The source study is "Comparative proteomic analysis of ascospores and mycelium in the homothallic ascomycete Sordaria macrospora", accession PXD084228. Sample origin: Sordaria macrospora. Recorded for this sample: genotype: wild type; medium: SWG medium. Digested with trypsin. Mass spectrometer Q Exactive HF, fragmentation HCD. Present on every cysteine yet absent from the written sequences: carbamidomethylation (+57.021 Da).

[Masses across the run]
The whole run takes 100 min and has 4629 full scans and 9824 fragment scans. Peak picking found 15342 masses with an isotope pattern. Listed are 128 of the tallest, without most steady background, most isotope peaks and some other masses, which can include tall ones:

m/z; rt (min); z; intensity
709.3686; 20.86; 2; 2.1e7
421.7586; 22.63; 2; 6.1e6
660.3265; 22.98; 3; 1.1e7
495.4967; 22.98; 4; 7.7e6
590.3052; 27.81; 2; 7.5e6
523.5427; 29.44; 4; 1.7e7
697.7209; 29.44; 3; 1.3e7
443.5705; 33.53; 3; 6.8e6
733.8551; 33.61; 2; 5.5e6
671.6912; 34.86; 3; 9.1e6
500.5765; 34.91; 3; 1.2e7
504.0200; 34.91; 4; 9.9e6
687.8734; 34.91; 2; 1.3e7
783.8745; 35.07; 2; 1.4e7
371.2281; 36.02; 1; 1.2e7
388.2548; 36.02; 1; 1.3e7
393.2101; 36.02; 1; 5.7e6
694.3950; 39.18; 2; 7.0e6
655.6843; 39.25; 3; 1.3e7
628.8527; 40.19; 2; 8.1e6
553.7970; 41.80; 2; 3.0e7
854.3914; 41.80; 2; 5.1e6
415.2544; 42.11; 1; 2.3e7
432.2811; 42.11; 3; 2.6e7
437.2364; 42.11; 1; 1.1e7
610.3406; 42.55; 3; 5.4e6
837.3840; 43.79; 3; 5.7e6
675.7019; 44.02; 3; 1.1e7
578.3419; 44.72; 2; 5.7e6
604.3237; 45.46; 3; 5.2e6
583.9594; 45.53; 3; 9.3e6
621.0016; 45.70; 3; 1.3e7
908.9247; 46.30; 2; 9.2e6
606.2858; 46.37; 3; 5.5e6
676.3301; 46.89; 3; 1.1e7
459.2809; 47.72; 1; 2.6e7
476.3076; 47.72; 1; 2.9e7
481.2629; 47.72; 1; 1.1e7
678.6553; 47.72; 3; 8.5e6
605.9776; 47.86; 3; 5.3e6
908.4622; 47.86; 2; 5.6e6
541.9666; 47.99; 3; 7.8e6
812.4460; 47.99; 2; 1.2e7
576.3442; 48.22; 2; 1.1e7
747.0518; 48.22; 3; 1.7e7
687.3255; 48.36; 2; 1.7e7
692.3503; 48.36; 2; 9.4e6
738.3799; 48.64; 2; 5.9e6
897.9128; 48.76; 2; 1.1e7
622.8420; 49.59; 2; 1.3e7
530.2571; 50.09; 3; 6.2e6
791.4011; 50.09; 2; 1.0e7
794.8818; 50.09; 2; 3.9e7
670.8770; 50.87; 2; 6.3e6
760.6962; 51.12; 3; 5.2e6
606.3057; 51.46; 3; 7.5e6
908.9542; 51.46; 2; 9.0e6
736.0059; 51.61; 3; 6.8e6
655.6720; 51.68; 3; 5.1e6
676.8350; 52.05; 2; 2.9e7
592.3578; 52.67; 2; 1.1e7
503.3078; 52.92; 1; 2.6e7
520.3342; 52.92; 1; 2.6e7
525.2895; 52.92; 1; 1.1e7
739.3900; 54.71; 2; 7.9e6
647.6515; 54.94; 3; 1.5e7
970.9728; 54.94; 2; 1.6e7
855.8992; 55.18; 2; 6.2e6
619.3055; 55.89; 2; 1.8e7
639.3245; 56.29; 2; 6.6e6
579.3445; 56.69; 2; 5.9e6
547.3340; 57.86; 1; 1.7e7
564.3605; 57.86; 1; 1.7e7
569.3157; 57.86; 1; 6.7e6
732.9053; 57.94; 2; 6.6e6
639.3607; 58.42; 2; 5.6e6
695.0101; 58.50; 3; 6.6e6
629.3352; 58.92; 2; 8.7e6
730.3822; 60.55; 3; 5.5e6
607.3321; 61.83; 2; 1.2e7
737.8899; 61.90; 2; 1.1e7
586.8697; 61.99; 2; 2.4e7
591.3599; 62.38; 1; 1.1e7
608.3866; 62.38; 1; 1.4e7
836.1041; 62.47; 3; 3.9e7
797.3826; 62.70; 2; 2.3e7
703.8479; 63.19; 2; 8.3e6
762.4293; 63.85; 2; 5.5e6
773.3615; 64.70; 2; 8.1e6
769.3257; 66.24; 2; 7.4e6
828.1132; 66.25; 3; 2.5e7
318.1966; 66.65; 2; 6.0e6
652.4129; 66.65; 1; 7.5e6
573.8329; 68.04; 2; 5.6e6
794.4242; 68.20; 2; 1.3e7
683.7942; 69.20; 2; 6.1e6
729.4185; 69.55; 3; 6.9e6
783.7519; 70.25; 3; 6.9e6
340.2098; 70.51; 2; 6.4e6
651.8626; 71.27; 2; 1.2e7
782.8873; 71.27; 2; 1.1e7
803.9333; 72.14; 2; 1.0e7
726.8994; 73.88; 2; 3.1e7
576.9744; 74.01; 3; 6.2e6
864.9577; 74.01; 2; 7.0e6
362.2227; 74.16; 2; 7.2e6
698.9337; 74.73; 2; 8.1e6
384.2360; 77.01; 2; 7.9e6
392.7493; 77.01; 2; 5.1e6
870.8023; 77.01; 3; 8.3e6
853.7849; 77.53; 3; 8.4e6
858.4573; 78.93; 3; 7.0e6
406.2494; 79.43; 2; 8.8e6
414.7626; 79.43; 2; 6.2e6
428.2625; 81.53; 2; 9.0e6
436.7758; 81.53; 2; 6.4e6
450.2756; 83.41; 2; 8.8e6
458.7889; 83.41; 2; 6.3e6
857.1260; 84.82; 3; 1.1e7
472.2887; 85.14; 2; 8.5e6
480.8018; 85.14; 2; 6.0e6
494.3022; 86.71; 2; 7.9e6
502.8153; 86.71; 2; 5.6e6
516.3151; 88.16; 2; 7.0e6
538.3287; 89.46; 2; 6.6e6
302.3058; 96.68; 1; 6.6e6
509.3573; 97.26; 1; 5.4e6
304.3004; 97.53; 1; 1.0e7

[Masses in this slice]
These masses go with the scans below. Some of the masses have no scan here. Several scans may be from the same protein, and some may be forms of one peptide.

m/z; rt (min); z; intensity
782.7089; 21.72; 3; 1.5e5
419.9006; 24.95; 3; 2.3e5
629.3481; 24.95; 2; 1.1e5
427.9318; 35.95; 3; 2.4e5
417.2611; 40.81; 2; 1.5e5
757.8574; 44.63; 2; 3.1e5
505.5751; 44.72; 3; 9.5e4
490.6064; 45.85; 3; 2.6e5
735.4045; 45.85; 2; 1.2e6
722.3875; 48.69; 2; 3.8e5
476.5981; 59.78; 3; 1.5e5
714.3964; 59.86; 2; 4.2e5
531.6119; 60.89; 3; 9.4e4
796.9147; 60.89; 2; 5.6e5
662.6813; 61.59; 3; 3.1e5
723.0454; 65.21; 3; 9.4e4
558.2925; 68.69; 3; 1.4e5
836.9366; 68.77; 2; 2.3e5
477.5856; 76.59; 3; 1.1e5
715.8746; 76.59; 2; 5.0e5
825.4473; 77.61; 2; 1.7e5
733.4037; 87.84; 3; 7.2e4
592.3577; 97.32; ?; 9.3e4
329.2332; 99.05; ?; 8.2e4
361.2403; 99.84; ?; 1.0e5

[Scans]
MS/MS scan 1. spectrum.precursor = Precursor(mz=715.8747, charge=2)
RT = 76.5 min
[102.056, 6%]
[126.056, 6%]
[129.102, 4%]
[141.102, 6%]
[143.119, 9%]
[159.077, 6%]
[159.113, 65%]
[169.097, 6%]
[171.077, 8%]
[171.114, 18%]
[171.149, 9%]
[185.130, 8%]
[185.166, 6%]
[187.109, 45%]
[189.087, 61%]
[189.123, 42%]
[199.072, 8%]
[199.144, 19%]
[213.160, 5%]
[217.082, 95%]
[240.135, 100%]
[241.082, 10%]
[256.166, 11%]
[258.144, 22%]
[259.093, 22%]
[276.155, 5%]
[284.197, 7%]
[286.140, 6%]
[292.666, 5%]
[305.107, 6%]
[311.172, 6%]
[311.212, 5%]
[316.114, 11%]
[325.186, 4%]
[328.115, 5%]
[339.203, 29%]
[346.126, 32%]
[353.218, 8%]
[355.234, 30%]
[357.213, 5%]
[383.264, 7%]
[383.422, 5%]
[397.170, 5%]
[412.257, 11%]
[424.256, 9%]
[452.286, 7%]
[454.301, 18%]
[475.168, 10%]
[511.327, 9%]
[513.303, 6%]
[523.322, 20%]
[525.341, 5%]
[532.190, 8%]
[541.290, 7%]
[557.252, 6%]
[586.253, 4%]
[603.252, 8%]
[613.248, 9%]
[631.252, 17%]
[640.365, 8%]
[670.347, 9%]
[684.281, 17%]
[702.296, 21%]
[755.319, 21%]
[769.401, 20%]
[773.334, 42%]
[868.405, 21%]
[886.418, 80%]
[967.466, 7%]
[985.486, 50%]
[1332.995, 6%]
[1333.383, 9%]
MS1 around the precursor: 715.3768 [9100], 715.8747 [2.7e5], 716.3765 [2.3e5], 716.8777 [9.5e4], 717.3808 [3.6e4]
Peak assignments: 217.082: b2+, 886.418: b9+, 159.113: int(SV-CO), 189.087: a2+, 985.486: b10+, 187.109: int(SV), 189.123: y2+, 773.334: b8+, 346.126: b3+, 355.234: int(VAAL), 259.093: int(EE), 258.144: y3-H2O+, 868.405: b9-H2O+, 755.319: b8-H2O+, 702.296: b7+, 199.144: int(VV), 171.114: y2-H2O+, 684.281: b7-H2O+, 631.252: b6+, 316.114: int(EEG), 256.166: int(AAL), 475.168: b4+, 241.082: int(EE-H2O), 613.248: b6-H2O+, 171.149: int(VV-CO), 532.190: b5+, 199.072: b2-H2O+, 185.130: int(AL), 383.264: int(ALVV), 967.466: b10-H2O+, 284.197: int(ALV), 185.166: int(LV-CO), 102.056: immonium E, 169.097: int(SV-H2O), 286.140: int(EGV), 159.077: int(AS), 357.213: int(VVAS), 276.155: y3+, 213.160: int(LV), 328.115: b3-H2O+
Peptide call: SEEEGVAALVVASVA (confidence 0.99)
Protein: Coatomer subunit gamma (SMACR_05435, A0A8S8ZPL8)

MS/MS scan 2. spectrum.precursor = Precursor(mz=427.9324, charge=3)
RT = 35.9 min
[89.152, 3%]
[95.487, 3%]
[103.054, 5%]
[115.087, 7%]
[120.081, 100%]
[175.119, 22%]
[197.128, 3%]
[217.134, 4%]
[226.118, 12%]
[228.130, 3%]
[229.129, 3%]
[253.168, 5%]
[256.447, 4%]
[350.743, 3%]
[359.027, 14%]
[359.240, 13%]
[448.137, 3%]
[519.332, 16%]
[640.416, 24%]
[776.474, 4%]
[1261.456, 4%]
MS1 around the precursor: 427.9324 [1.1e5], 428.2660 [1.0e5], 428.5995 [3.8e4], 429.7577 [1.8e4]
Peak assignments: 120.081: immonium F, 640.416: y6+, 175.119: y1+, 519.332: y9++, 359.240: y3+, 226.118: int(PQ), 217.134: a2+, 229.129: y2-NH3+
Peptide call: FPQLRPAIIAR (confidence 0.90)
Protein: Coatomer subunit beta (SMACR_07343, A0A8S8ZH61)

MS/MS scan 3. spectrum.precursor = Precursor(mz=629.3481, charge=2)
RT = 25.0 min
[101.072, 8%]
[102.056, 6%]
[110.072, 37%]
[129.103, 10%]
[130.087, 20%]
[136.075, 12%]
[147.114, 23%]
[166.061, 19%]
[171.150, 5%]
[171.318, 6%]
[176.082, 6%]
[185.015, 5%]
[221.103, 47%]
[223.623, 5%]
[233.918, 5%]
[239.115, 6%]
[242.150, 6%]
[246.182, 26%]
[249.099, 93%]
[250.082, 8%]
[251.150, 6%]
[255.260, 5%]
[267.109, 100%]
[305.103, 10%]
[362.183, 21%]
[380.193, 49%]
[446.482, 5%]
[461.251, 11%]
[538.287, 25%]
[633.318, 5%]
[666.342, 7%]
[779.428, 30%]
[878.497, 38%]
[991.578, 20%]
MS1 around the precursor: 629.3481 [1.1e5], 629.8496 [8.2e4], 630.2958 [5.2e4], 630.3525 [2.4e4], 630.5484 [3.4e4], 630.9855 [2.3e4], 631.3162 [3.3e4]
Peak assignments: 267.109: b2+, 249.099: b2-H2O+, 380.193: b3+, 878.497: y7+, 110.072: immonium H, 779.428: y6+, 246.182: y2+, 538.287: y4+, 147.114: y1+, 362.183: b3-H2O+, 991.578: y8+, 130.087: y1-NH3+, 136.075: immonium Y, 461.251: b4-H2O+, 129.103: y1-H2O+, 101.072: immonium Q, 666.342: y5+, 102.056: a1+, 251.150: int(HI), 242.150: int(LQ), 239.115: a2+
Peptide call: EHIVLQYEVK (confidence 0.99)
Protein: Coatomer subunit gamma (SMACR_05435, A0A8S8ZPL8)

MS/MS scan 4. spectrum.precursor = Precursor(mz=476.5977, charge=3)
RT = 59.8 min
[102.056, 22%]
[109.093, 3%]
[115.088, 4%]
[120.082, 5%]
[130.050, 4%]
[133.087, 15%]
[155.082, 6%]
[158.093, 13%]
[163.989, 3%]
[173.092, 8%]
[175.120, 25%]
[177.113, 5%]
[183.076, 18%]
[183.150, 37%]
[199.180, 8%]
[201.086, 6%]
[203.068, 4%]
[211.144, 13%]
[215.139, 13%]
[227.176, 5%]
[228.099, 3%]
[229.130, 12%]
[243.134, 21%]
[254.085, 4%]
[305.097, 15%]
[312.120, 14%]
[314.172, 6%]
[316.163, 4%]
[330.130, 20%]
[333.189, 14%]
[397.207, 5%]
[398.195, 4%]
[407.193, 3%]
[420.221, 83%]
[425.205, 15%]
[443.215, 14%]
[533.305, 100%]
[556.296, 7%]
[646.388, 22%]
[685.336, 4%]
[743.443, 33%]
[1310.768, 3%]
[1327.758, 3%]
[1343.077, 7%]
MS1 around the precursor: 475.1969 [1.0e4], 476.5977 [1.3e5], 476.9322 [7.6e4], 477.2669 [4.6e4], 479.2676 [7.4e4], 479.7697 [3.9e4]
Peak assignments: 533.305: y5+, 420.221: y4+, 183.150: int(PL-CO), 743.443: y7+, 175.120: y1+, 102.056: a1+, 646.388: y6+, 243.134: int(EL), 330.130: b3+, 183.076: b2-H2O+, 425.205: b4-H2O+, 333.189: y3+, 312.120: b3-H2O+, 443.215: b4+, 211.144: int(PL), 215.139: int(EL-CO), 158.093: y1-NH3+, 229.130: y2-NH3+, 173.092: a2+, 199.180: int(LL-CO), 556.296: b5+, 201.086: b2+, 314.172: int(AEL), 227.176: int(LL), 316.163: y3-NH3+, 685.336: b6+
Peptide call: EAELLEPLLSSAR (confidence 0.99)
Protein: Coatomer subunit beta (SMACR_07343, A0A8S8ZH61)

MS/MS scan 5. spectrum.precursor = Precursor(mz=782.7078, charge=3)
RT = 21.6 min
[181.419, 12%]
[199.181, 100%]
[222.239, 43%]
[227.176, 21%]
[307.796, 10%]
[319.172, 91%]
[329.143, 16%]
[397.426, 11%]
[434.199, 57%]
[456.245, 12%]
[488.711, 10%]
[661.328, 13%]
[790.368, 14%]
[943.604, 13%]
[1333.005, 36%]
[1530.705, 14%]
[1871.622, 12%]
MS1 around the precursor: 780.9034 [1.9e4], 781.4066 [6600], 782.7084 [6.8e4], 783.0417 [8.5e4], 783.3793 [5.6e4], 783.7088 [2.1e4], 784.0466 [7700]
Peak assignments: 199.181: a2+, 319.172: y3+, 434.199: y4+, 227.176: b2+, 329.143: int(DNV), 790.368: y7+, 661.328: y6+, 456.245: b4+
Peptide call: LLDNVDGDAEEKEKEQVN(+0.98)GSR (confidence 0.90)
Protein: Coatomer subunit beta (SMACR_07343, A0A8S8ZH61)

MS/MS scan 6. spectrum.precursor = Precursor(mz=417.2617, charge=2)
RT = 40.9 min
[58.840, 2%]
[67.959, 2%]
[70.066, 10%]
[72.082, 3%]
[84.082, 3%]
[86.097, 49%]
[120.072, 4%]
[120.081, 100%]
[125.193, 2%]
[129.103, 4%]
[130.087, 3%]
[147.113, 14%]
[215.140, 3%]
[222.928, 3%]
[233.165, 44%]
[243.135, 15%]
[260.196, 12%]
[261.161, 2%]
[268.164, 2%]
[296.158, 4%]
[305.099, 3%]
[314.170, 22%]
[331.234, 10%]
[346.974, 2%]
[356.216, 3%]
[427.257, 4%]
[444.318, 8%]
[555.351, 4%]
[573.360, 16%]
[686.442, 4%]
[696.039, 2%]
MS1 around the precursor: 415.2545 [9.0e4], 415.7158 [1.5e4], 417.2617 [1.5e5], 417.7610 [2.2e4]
Peak assignments: 120.081: immonium F, 86.097: immonium L/I, 233.165: a2+, 314.170: int(ELA), 573.360: y5+, 243.135: int(IE), 147.113: y1+, 260.196: y2+, 331.234: y3+, 444.318: y4+, 555.351: y5-H2O+, 129.103: y1-H2O+, 427.257: int(IELA), 296.158: int(ELA-H2O), 686.442: y6+, 130.087: y1-NH3+, 215.140: int(IE-CO), 356.216: int(IEL), 84.082: immonium K-NH3, 261.161: b2+
Peptide call: FIELAIK (confidence 0.99)
Protein: Coatomer subunit beta (SMACR_07343, A0A8S8ZH61)

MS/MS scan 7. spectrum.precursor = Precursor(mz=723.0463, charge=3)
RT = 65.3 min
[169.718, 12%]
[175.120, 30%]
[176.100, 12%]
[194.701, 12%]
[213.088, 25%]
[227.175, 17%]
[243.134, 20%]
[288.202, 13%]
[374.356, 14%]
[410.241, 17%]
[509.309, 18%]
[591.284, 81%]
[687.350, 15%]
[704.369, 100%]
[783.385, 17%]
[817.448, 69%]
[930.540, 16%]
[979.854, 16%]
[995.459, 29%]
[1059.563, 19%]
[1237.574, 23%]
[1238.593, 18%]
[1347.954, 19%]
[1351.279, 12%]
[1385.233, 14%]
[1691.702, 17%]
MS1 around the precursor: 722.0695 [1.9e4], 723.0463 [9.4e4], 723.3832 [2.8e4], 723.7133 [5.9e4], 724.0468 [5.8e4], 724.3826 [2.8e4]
Peak assignments: 704.369: y6+, 591.284: y5+, 817.448: y7+, 175.120: y1+, 995.459: b10+, 213.088: int(PD), 1237.574: b12+, 243.134: int(IE), 1059.563: y9+, 509.309: b6+, 410.241: b5+, 227.175: int(LL), 783.385: b8+, 930.540: y8+, 687.350: y6-NH3+
Peptide call: PAAVAVCNPDIELLISNTNR (confidence 0.99)
Protein: Coatomer subunit gamma (SMACR_05435, A0A8S8ZPL8)

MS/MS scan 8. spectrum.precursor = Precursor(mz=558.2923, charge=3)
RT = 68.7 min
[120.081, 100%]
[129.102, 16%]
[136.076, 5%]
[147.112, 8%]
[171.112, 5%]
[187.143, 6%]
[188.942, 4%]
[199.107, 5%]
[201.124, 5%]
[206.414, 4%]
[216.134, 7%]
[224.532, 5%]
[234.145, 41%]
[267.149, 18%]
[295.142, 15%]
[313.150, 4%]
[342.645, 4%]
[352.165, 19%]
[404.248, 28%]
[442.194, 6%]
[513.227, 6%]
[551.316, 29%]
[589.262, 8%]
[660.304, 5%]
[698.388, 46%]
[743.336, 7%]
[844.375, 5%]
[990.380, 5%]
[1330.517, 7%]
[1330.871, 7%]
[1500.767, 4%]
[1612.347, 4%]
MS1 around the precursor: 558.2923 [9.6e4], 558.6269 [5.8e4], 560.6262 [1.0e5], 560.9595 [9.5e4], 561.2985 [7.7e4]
Peak assignments: 120.081: immonium F, 698.388: y6+, 234.145: y2+, 551.316: y5+, 404.248: y4+, 352.165: int(FFG), 267.149: int(FF-CO), 129.102: y1-H2O+, 295.142: int(FF), 147.112: y1+, 589.262: b5+, 216.134: y2-H2O+, 743.336: b7-H2O+, 442.194: int(PTNE), 513.227: int(PTNEA), 171.112: int(GI), 201.124: int(IS), 844.375: b8-H2O+, 199.107: int(PT), 660.304: b6+, 313.150: int(PTN)
Peptide call: FPTNEATTLFFGISK (confidence 0.99)
Protein: Coatomer subunit gamma (SMACR_05435, A0A8S8ZPL8)

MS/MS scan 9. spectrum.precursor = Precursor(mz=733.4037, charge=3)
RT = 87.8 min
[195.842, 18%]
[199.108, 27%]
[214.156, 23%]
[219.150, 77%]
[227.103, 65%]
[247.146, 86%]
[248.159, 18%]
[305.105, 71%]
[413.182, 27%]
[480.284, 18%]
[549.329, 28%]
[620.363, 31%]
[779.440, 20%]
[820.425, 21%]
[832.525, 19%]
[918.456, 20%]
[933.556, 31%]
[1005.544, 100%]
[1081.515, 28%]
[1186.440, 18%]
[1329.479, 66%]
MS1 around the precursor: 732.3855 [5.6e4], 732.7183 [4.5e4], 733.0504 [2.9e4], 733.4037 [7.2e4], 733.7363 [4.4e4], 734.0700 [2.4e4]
Peak assignments: 620.363: y6+, 933.556: y9+, 549.329: y5+, 1081.515: b9+, 214.156: a2+, 918.456: b8+, 832.525: y8+, 248.159: y2+
Peptide call: QLILDGDYYLATVLASTLTK (confidence 0.90)
Protein: Coatomer subunit beta (SMACR_07343, A0A8S8ZH61)

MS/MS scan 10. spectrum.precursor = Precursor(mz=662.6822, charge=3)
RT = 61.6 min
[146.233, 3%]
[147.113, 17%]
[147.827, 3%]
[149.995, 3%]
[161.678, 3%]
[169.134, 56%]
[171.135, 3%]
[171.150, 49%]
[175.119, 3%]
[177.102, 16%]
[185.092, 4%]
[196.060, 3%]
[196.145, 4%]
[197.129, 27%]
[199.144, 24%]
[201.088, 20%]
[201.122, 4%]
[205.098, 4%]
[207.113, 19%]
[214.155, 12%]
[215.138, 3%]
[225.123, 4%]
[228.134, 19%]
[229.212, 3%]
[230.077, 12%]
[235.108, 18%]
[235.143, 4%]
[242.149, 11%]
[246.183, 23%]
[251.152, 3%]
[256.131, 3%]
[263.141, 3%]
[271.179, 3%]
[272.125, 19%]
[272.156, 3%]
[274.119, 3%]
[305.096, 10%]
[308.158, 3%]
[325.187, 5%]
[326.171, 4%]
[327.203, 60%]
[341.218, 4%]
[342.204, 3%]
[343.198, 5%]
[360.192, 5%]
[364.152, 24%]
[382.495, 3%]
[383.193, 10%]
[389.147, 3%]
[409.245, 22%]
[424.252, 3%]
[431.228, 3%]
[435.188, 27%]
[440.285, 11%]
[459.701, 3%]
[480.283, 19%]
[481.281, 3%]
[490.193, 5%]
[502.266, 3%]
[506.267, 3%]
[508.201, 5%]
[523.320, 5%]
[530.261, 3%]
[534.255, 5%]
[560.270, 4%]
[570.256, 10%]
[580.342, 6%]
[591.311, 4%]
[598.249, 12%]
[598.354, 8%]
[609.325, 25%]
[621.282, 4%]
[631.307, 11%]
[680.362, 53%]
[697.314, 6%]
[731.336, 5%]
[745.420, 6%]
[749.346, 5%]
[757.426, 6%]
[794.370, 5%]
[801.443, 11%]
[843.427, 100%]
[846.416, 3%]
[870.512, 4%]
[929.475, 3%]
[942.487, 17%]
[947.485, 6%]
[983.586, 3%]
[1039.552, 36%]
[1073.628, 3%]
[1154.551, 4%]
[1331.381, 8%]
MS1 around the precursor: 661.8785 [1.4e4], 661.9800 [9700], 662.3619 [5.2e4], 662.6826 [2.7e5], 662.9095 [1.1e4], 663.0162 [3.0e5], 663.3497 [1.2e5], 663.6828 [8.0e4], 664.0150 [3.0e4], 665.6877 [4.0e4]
Peak assignments: 843.427: y7+, 327.203: b3+, 169.134: int(PV-CO), 680.362: y6+, 171.150: a2+, 1039.552: y9+, 435.188: int(YAEA), 197.129: int(PV), 609.325: y5+, 199.144: b2+, 364.152: int(YAE), 246.183: y2+, 409.245: y3+, 201.088: int(AE), 207.113: int(FS-CO), 228.134: int(VQ), 480.283: y4+, 272.125: int(AEA), 235.108: int(FS), 147.113: y1+, 942.487: y8+, 177.102: int(GF-CO), 214.155: int(QL-CO), 242.149: int(QL), 631.307: int(PVYAEA), 440.285: b4+, 598.354: b6+, 745.420: b7+, 580.342: b6-H2O+, 947.485: b9+, 523.320: b5-H2O+, 325.187: int(QLT-H2O), 343.198: int(QLT), 360.192: int(PVY), 205.098: int(GF), 341.218: int(VQL), 560.270: int(PVYAE), 591.311: y5-H2O+, 235.143: int(VY-CO), 929.475: b9-H2O+, 431.228: int(PVYA), 263.141: int(VY), 215.138: int(LT)
Peptide call: VVQLTGFSDPVYAEAYVK (confidence 0.99)
Protein: Coatomer subunit beta (SMACR_07343, A0A8S8ZH61)

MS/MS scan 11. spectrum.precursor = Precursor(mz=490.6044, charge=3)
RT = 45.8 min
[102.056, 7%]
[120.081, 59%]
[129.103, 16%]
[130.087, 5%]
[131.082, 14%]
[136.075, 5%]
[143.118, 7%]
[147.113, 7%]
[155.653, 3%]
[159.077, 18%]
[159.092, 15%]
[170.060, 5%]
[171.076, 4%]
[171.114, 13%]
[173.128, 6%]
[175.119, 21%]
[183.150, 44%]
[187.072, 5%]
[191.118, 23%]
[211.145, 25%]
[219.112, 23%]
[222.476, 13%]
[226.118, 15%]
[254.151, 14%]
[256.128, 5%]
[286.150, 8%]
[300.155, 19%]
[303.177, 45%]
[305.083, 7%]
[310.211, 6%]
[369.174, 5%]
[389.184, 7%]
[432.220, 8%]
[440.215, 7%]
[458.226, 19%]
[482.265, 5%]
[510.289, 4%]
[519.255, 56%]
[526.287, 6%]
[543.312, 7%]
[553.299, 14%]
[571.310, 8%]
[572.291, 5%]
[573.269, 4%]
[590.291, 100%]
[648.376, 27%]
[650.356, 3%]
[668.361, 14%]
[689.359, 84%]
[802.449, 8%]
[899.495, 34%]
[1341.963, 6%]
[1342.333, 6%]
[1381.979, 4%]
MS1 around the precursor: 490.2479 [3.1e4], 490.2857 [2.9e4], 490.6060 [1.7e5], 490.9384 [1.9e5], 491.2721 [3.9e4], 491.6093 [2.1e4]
Peak assignments: 590.291: y5+, 689.359: y6+, 519.255: y4+, 303.177: y2+, 183.150: int(IP-CO), 899.495: y8+, 211.145: int(IP), 175.119: y1+, 458.226: b5+, 300.155: int(LGE), 159.077: b2+, 131.082: a2+, 553.299: b6-H2O+, 668.361: b7+, 254.151: b3-H2O+, 171.114: int(LG), 432.220: y3+, 802.449: y7+, 571.310: b6+, 286.150: y2-NH3+, 102.056: immonium E, 440.215: b5-H2O+, 543.312: a6+, 143.118: int(LG-CO), 310.211: int(PIV), 187.072: int(GE), 573.269: y5-NH3+, 650.356: b7-H2O+
Peptide call: ASLGEIPIVASEQR (confidence 0.99)
Protein: Coatomer subunit beta (SMACR_07343, A0A8S8ZH61)

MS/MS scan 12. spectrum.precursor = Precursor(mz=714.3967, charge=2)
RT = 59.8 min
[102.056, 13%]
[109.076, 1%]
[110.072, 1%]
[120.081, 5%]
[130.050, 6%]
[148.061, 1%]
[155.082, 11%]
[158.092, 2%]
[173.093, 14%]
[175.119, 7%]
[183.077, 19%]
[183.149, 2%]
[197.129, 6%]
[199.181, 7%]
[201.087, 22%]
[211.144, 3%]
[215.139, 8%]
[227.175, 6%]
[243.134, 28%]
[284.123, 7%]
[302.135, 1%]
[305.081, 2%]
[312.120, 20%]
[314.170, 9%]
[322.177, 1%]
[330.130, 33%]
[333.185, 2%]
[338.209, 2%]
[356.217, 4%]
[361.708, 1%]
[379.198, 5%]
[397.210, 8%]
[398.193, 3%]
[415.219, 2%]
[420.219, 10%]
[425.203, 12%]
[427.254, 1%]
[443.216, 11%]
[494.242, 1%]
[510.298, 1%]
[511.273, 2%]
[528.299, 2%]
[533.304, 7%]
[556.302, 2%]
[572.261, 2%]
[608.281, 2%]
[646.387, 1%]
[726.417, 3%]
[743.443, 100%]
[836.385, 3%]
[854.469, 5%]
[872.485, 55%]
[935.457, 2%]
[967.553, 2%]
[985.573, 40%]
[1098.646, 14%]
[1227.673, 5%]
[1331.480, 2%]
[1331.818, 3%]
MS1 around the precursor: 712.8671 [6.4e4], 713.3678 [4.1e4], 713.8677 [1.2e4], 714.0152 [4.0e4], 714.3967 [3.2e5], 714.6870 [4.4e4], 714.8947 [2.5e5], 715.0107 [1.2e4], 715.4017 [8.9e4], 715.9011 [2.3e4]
The same neutral mass as scan 4, in a different charge state and at about the same time. Recurring here: scan 4's b4+, b5+, y1+, y3+, y4+, y5+, y6+ and y7+.
Peak assignments: 743.443: y7+, 872.485: y8+, 985.573: y9+, 330.130: b3+, 243.134: int(EL), 201.087: b2+, 312.120: b3-H2O+, 183.077: b2-H2O+, 173.093: a2+, 1098.646: y10+, 102.056: a1+, 425.203: b4-H2O+, 443.216: b4+, 420.219: y4+, 314.170: int(AEL), 215.139: int(EL-CO), 199.181: int(LL-CO), 175.119: y1+, 533.304: y5+, 227.175: int(LL), 854.469: y8-H2O+, 356.217: int(ELL), 726.417: y7-NH3+, 211.144: int(PL), 528.299: a5+, 333.185: y3+, 967.553: y9-H2O+, 183.149: int(PL-CO), 415.219: a4+, 556.302: b5+, 158.092: y1-NH3+, 338.209: int(ELL-H2O), 302.135: a3+, 427.254: int(AELL), 646.387: y6+
Peptide call: EAELLEPLLSSAR (confidence 0.90)
Protein: Coatomer subunit beta (SMACR_07343, A0A8S8ZH61)

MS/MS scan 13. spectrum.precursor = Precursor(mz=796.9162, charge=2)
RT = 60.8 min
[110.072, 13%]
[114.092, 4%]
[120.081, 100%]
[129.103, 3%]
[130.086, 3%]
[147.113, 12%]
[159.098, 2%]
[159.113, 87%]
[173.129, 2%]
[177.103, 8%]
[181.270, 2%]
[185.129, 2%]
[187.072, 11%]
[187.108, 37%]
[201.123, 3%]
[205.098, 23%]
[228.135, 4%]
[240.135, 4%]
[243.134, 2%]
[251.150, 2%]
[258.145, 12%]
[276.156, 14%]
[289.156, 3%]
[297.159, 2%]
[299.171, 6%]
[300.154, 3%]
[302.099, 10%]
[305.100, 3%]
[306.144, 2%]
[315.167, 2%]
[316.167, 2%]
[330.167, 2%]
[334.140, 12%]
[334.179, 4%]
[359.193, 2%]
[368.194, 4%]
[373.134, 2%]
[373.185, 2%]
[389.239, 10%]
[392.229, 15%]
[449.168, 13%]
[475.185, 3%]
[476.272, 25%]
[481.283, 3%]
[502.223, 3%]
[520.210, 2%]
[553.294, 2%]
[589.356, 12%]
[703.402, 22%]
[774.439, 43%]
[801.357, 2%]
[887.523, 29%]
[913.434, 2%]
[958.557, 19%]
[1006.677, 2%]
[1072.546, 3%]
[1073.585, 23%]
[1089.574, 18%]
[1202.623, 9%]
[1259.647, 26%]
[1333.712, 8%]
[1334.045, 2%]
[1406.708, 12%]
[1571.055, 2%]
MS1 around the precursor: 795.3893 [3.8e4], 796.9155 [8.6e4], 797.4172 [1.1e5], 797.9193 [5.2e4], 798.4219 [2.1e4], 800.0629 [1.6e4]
Peak assignments: 120.081: immonium F, 159.113: a2+, 774.439: y7+, 187.108: b2+, 887.523: y8+, 1259.647: y12+, 476.272: y4+, 1073.585: y10+, 205.098: int(FG), 703.402: y6+, 958.557: y9+, 276.156: y2+, 449.168: int(FGED), 147.113: y1+, 589.356: y5+, 334.140: int(FGE), 258.145: y2-H2O+, 1406.708: y13+, 187.072: int(GE), 389.239: y3+, 302.099: int(GED), 1202.623: y11+, 177.103: int(FG-CO), 299.171: int(LAN), 334.179: b3+, 228.135: int(NL), 129.103: y1-H2O+, 300.154: int(DAL), 201.123: int(LS), 130.086: y1-NH3+, 316.167: b3-H2O+, 373.134: int(GEDA), 173.129: int(LS-CO), 185.129: int(AL), 243.134: int(IE), 330.167: int(SIE), 373.185: b4-H2O+, 315.167: int(NLS), 297.159: int(NLS-H2O)
Peptide call: SVFGEDALANLSIEK (confidence 0.99)
Protein: Coatomer subunit beta (SMACR_07343, A0A8S8ZH61)

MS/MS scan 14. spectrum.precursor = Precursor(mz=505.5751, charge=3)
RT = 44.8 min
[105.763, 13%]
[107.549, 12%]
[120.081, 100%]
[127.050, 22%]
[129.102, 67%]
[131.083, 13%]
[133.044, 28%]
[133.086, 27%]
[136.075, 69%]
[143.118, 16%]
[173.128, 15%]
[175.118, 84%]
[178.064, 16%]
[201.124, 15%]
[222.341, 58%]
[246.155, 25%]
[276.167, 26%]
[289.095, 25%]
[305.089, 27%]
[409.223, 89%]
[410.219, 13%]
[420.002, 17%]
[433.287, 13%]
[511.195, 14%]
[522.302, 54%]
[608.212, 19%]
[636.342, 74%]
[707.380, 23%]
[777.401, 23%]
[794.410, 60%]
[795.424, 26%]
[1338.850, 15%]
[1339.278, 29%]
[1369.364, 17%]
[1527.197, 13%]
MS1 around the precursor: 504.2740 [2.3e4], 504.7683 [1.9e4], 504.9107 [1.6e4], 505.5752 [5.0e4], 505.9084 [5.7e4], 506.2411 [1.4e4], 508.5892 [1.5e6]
Peak assignments: 120.081: immonium F, 175.118: y1+, 636.342: y5+, 136.075: immonium Y, 794.410: y7+, 522.302: y4+, 133.044: immonium C(cam), 305.089: a3+, 289.095: int(CQ), 246.155: y2+, 707.380: y6+, 608.212: b5+, 201.124: int(LS), 173.128: int(LS-CO)
Peptide call: GDCQFLSANLYAR (confidence 0.99)
Protein: Coatomer subunit beta (SMACR_07343, A0A8S8ZH61)

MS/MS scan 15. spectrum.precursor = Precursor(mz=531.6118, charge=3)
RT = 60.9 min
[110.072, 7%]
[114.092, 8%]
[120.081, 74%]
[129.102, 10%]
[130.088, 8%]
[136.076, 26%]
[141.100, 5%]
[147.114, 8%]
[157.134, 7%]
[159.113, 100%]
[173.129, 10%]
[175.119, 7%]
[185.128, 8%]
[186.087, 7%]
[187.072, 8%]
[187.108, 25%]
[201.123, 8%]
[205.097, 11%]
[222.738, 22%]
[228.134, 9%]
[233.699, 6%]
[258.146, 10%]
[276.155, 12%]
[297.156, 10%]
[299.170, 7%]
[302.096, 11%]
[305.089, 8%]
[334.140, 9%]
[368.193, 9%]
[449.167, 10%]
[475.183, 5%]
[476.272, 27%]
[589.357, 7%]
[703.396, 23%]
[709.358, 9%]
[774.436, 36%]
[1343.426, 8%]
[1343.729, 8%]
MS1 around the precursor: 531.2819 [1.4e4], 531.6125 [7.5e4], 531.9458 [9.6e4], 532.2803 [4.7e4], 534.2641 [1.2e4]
Same neutral mass as scan 13, at another charge and at about the same time. Shared peaks include that scan's b2+, y1+, y2+, y4+, y5+, y6+ and y7+.
Peak assignments: 159.113: a2+, 120.081: immonium F, 774.436: y7+, 476.272: y4+, 187.108: b2+, 703.396: y6+, 276.155: y2+, 205.097: int(FG), 302.096: int(GED), 129.102: y1-H2O+, 258.146: y2-H2O+, 449.167: int(FGED), 173.129: int(LS-CO), 334.140: int(FGE), 228.134: int(NL), 201.123: int(LS), 147.114: y1+, 130.088: y1-NH3+, 185.128: int(AL), 187.072: int(GE), 186.087: int(AN), 157.134: int(AL-CO), 299.170: int(LAN), 589.357: y5+
Peptide call: SVFGEDALANLSIEK (confidence 0.99)
Protein: Coatomer subunit beta (SMACR_07343, A0A8S8ZH61)

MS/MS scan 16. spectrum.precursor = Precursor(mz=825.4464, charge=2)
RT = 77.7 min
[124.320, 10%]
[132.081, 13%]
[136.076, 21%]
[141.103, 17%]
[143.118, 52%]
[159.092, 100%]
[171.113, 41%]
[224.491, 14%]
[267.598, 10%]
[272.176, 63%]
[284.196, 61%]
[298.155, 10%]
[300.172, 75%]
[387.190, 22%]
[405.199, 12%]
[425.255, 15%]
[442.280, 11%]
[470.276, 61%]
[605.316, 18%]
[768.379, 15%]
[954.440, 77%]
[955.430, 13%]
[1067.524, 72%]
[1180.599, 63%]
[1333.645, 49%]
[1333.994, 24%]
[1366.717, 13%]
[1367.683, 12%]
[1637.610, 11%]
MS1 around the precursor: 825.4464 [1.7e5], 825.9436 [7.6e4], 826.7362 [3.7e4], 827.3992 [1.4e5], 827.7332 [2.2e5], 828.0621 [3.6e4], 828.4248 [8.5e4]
Peak assignments: 159.092: immonium W, 954.440: y8+, 300.172: int(LW), 1067.524: y9+, 272.176: int(LW-CO), 1180.599: y10+, 284.196: b3+, 470.276: b4+, 143.118: a2+, 171.113: b2+, 387.190: y3-H2O+, 136.076: immonium Y, 605.316: y5+, 768.379: y6+, 405.199: y3+, 442.280: a4+
Peptide call: GILWIIGEYSLEEK (confidence 0.99)
Protein: Coatomer subunit beta (SMACR_07343, A0A8S8ZH61)

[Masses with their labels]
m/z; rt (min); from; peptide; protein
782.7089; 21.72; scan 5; LLDNVDGDAEEKEKEQVN(+0.98)GSR; Coatomer subunit beta (A0A8S8ZH61)
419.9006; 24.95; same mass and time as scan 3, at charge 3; EHIVLQYEVK; Coatomer subunit gamma (A0A8S8ZPL8)
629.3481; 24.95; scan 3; EHIVLQYEVK; Coatomer subunit gamma (A0A8S8ZPL8)
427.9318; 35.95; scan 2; FPQLRPAIIAR; Coatomer subunit beta (A0A8S8ZH61)
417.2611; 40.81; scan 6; FIELAIK; Coatomer subunit beta (A0A8S8ZH61)
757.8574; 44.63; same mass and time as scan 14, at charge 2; GDCQFLSANLYAR; Coatomer subunit beta (A0A8S8ZH61)
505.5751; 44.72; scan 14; GDCQFLSANLYAR; Coatomer subunit beta (A0A8S8ZH61)
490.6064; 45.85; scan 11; ASLGEIPIVASEQR; Coatomer subunit beta (A0A8S8ZH61)
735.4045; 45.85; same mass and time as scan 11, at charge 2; ASLGEIPIVASEQR; Coatomer subunit beta (A0A8S8ZH61)
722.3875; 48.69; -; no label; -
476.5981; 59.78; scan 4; EAELLEPLLSSAR; Coatomer subunit beta (A0A8S8ZH61)
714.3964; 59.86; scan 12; EAELLEPLLSSAR; Coatomer subunit beta (A0A8S8ZH61)
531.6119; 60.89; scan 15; SVFGEDALANLSIEK; Coatomer subunit beta (A0A8S8ZH61)
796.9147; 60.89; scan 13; SVFGEDALANLSIEK; Coatomer subunit beta (A0A8S8ZH61)
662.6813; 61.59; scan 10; VVQLTGFSDPVYAEAYVK; Coatomer subunit beta (A0A8S8ZH61)
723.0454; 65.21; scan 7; PAAVAVCNPDIELLISNTNR; Coatomer subunit gamma (A0A8S8ZPL8)
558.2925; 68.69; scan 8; FPTNEATTLFFGISK; Coatomer subunit gamma (A0A8S8ZPL8)
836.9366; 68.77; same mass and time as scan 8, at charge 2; FPTNEATTLFFGISK; Coatomer subunit gamma (A0A8S8ZPL8)
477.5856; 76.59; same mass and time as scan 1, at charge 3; SEEEGVAALVVASVA; Coatomer subunit gamma (A0A8S8ZPL8)
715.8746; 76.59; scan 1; SEEEGVAALVVASVA; Coatomer subunit gamma (A0A8S8ZPL8)
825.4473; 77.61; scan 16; GILWIIGEYSLEEK; Coatomer subunit beta (A0A8S8ZH61)
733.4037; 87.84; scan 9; QLILDGDYYLATVLASTLTK; Coatomer subunit beta (A0A8S8ZH61)
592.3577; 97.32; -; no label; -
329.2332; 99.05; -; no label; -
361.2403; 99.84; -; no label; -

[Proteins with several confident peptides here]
- Scans 1, 3, 7 and 8: 4 peptides of Coatomer subunit gamma (SMACR_05435, A0A8S8ZPL8). These scans cover residues 56-70, 336-355, 696-705 and 902-916 of its 916 residues.
- Scans 2, 4, 5, 6, 9, 10, 11, 12, 13, 14, 15 and 16: 10 peptides of Coatomer subunit beta (SMACR_07343, A0A8S8ZH61). These scans cover residues 128-140, 284-290, 427-437, 453-466, 477-511, 555-574, 724-741 and 893-920 of its 957 residues.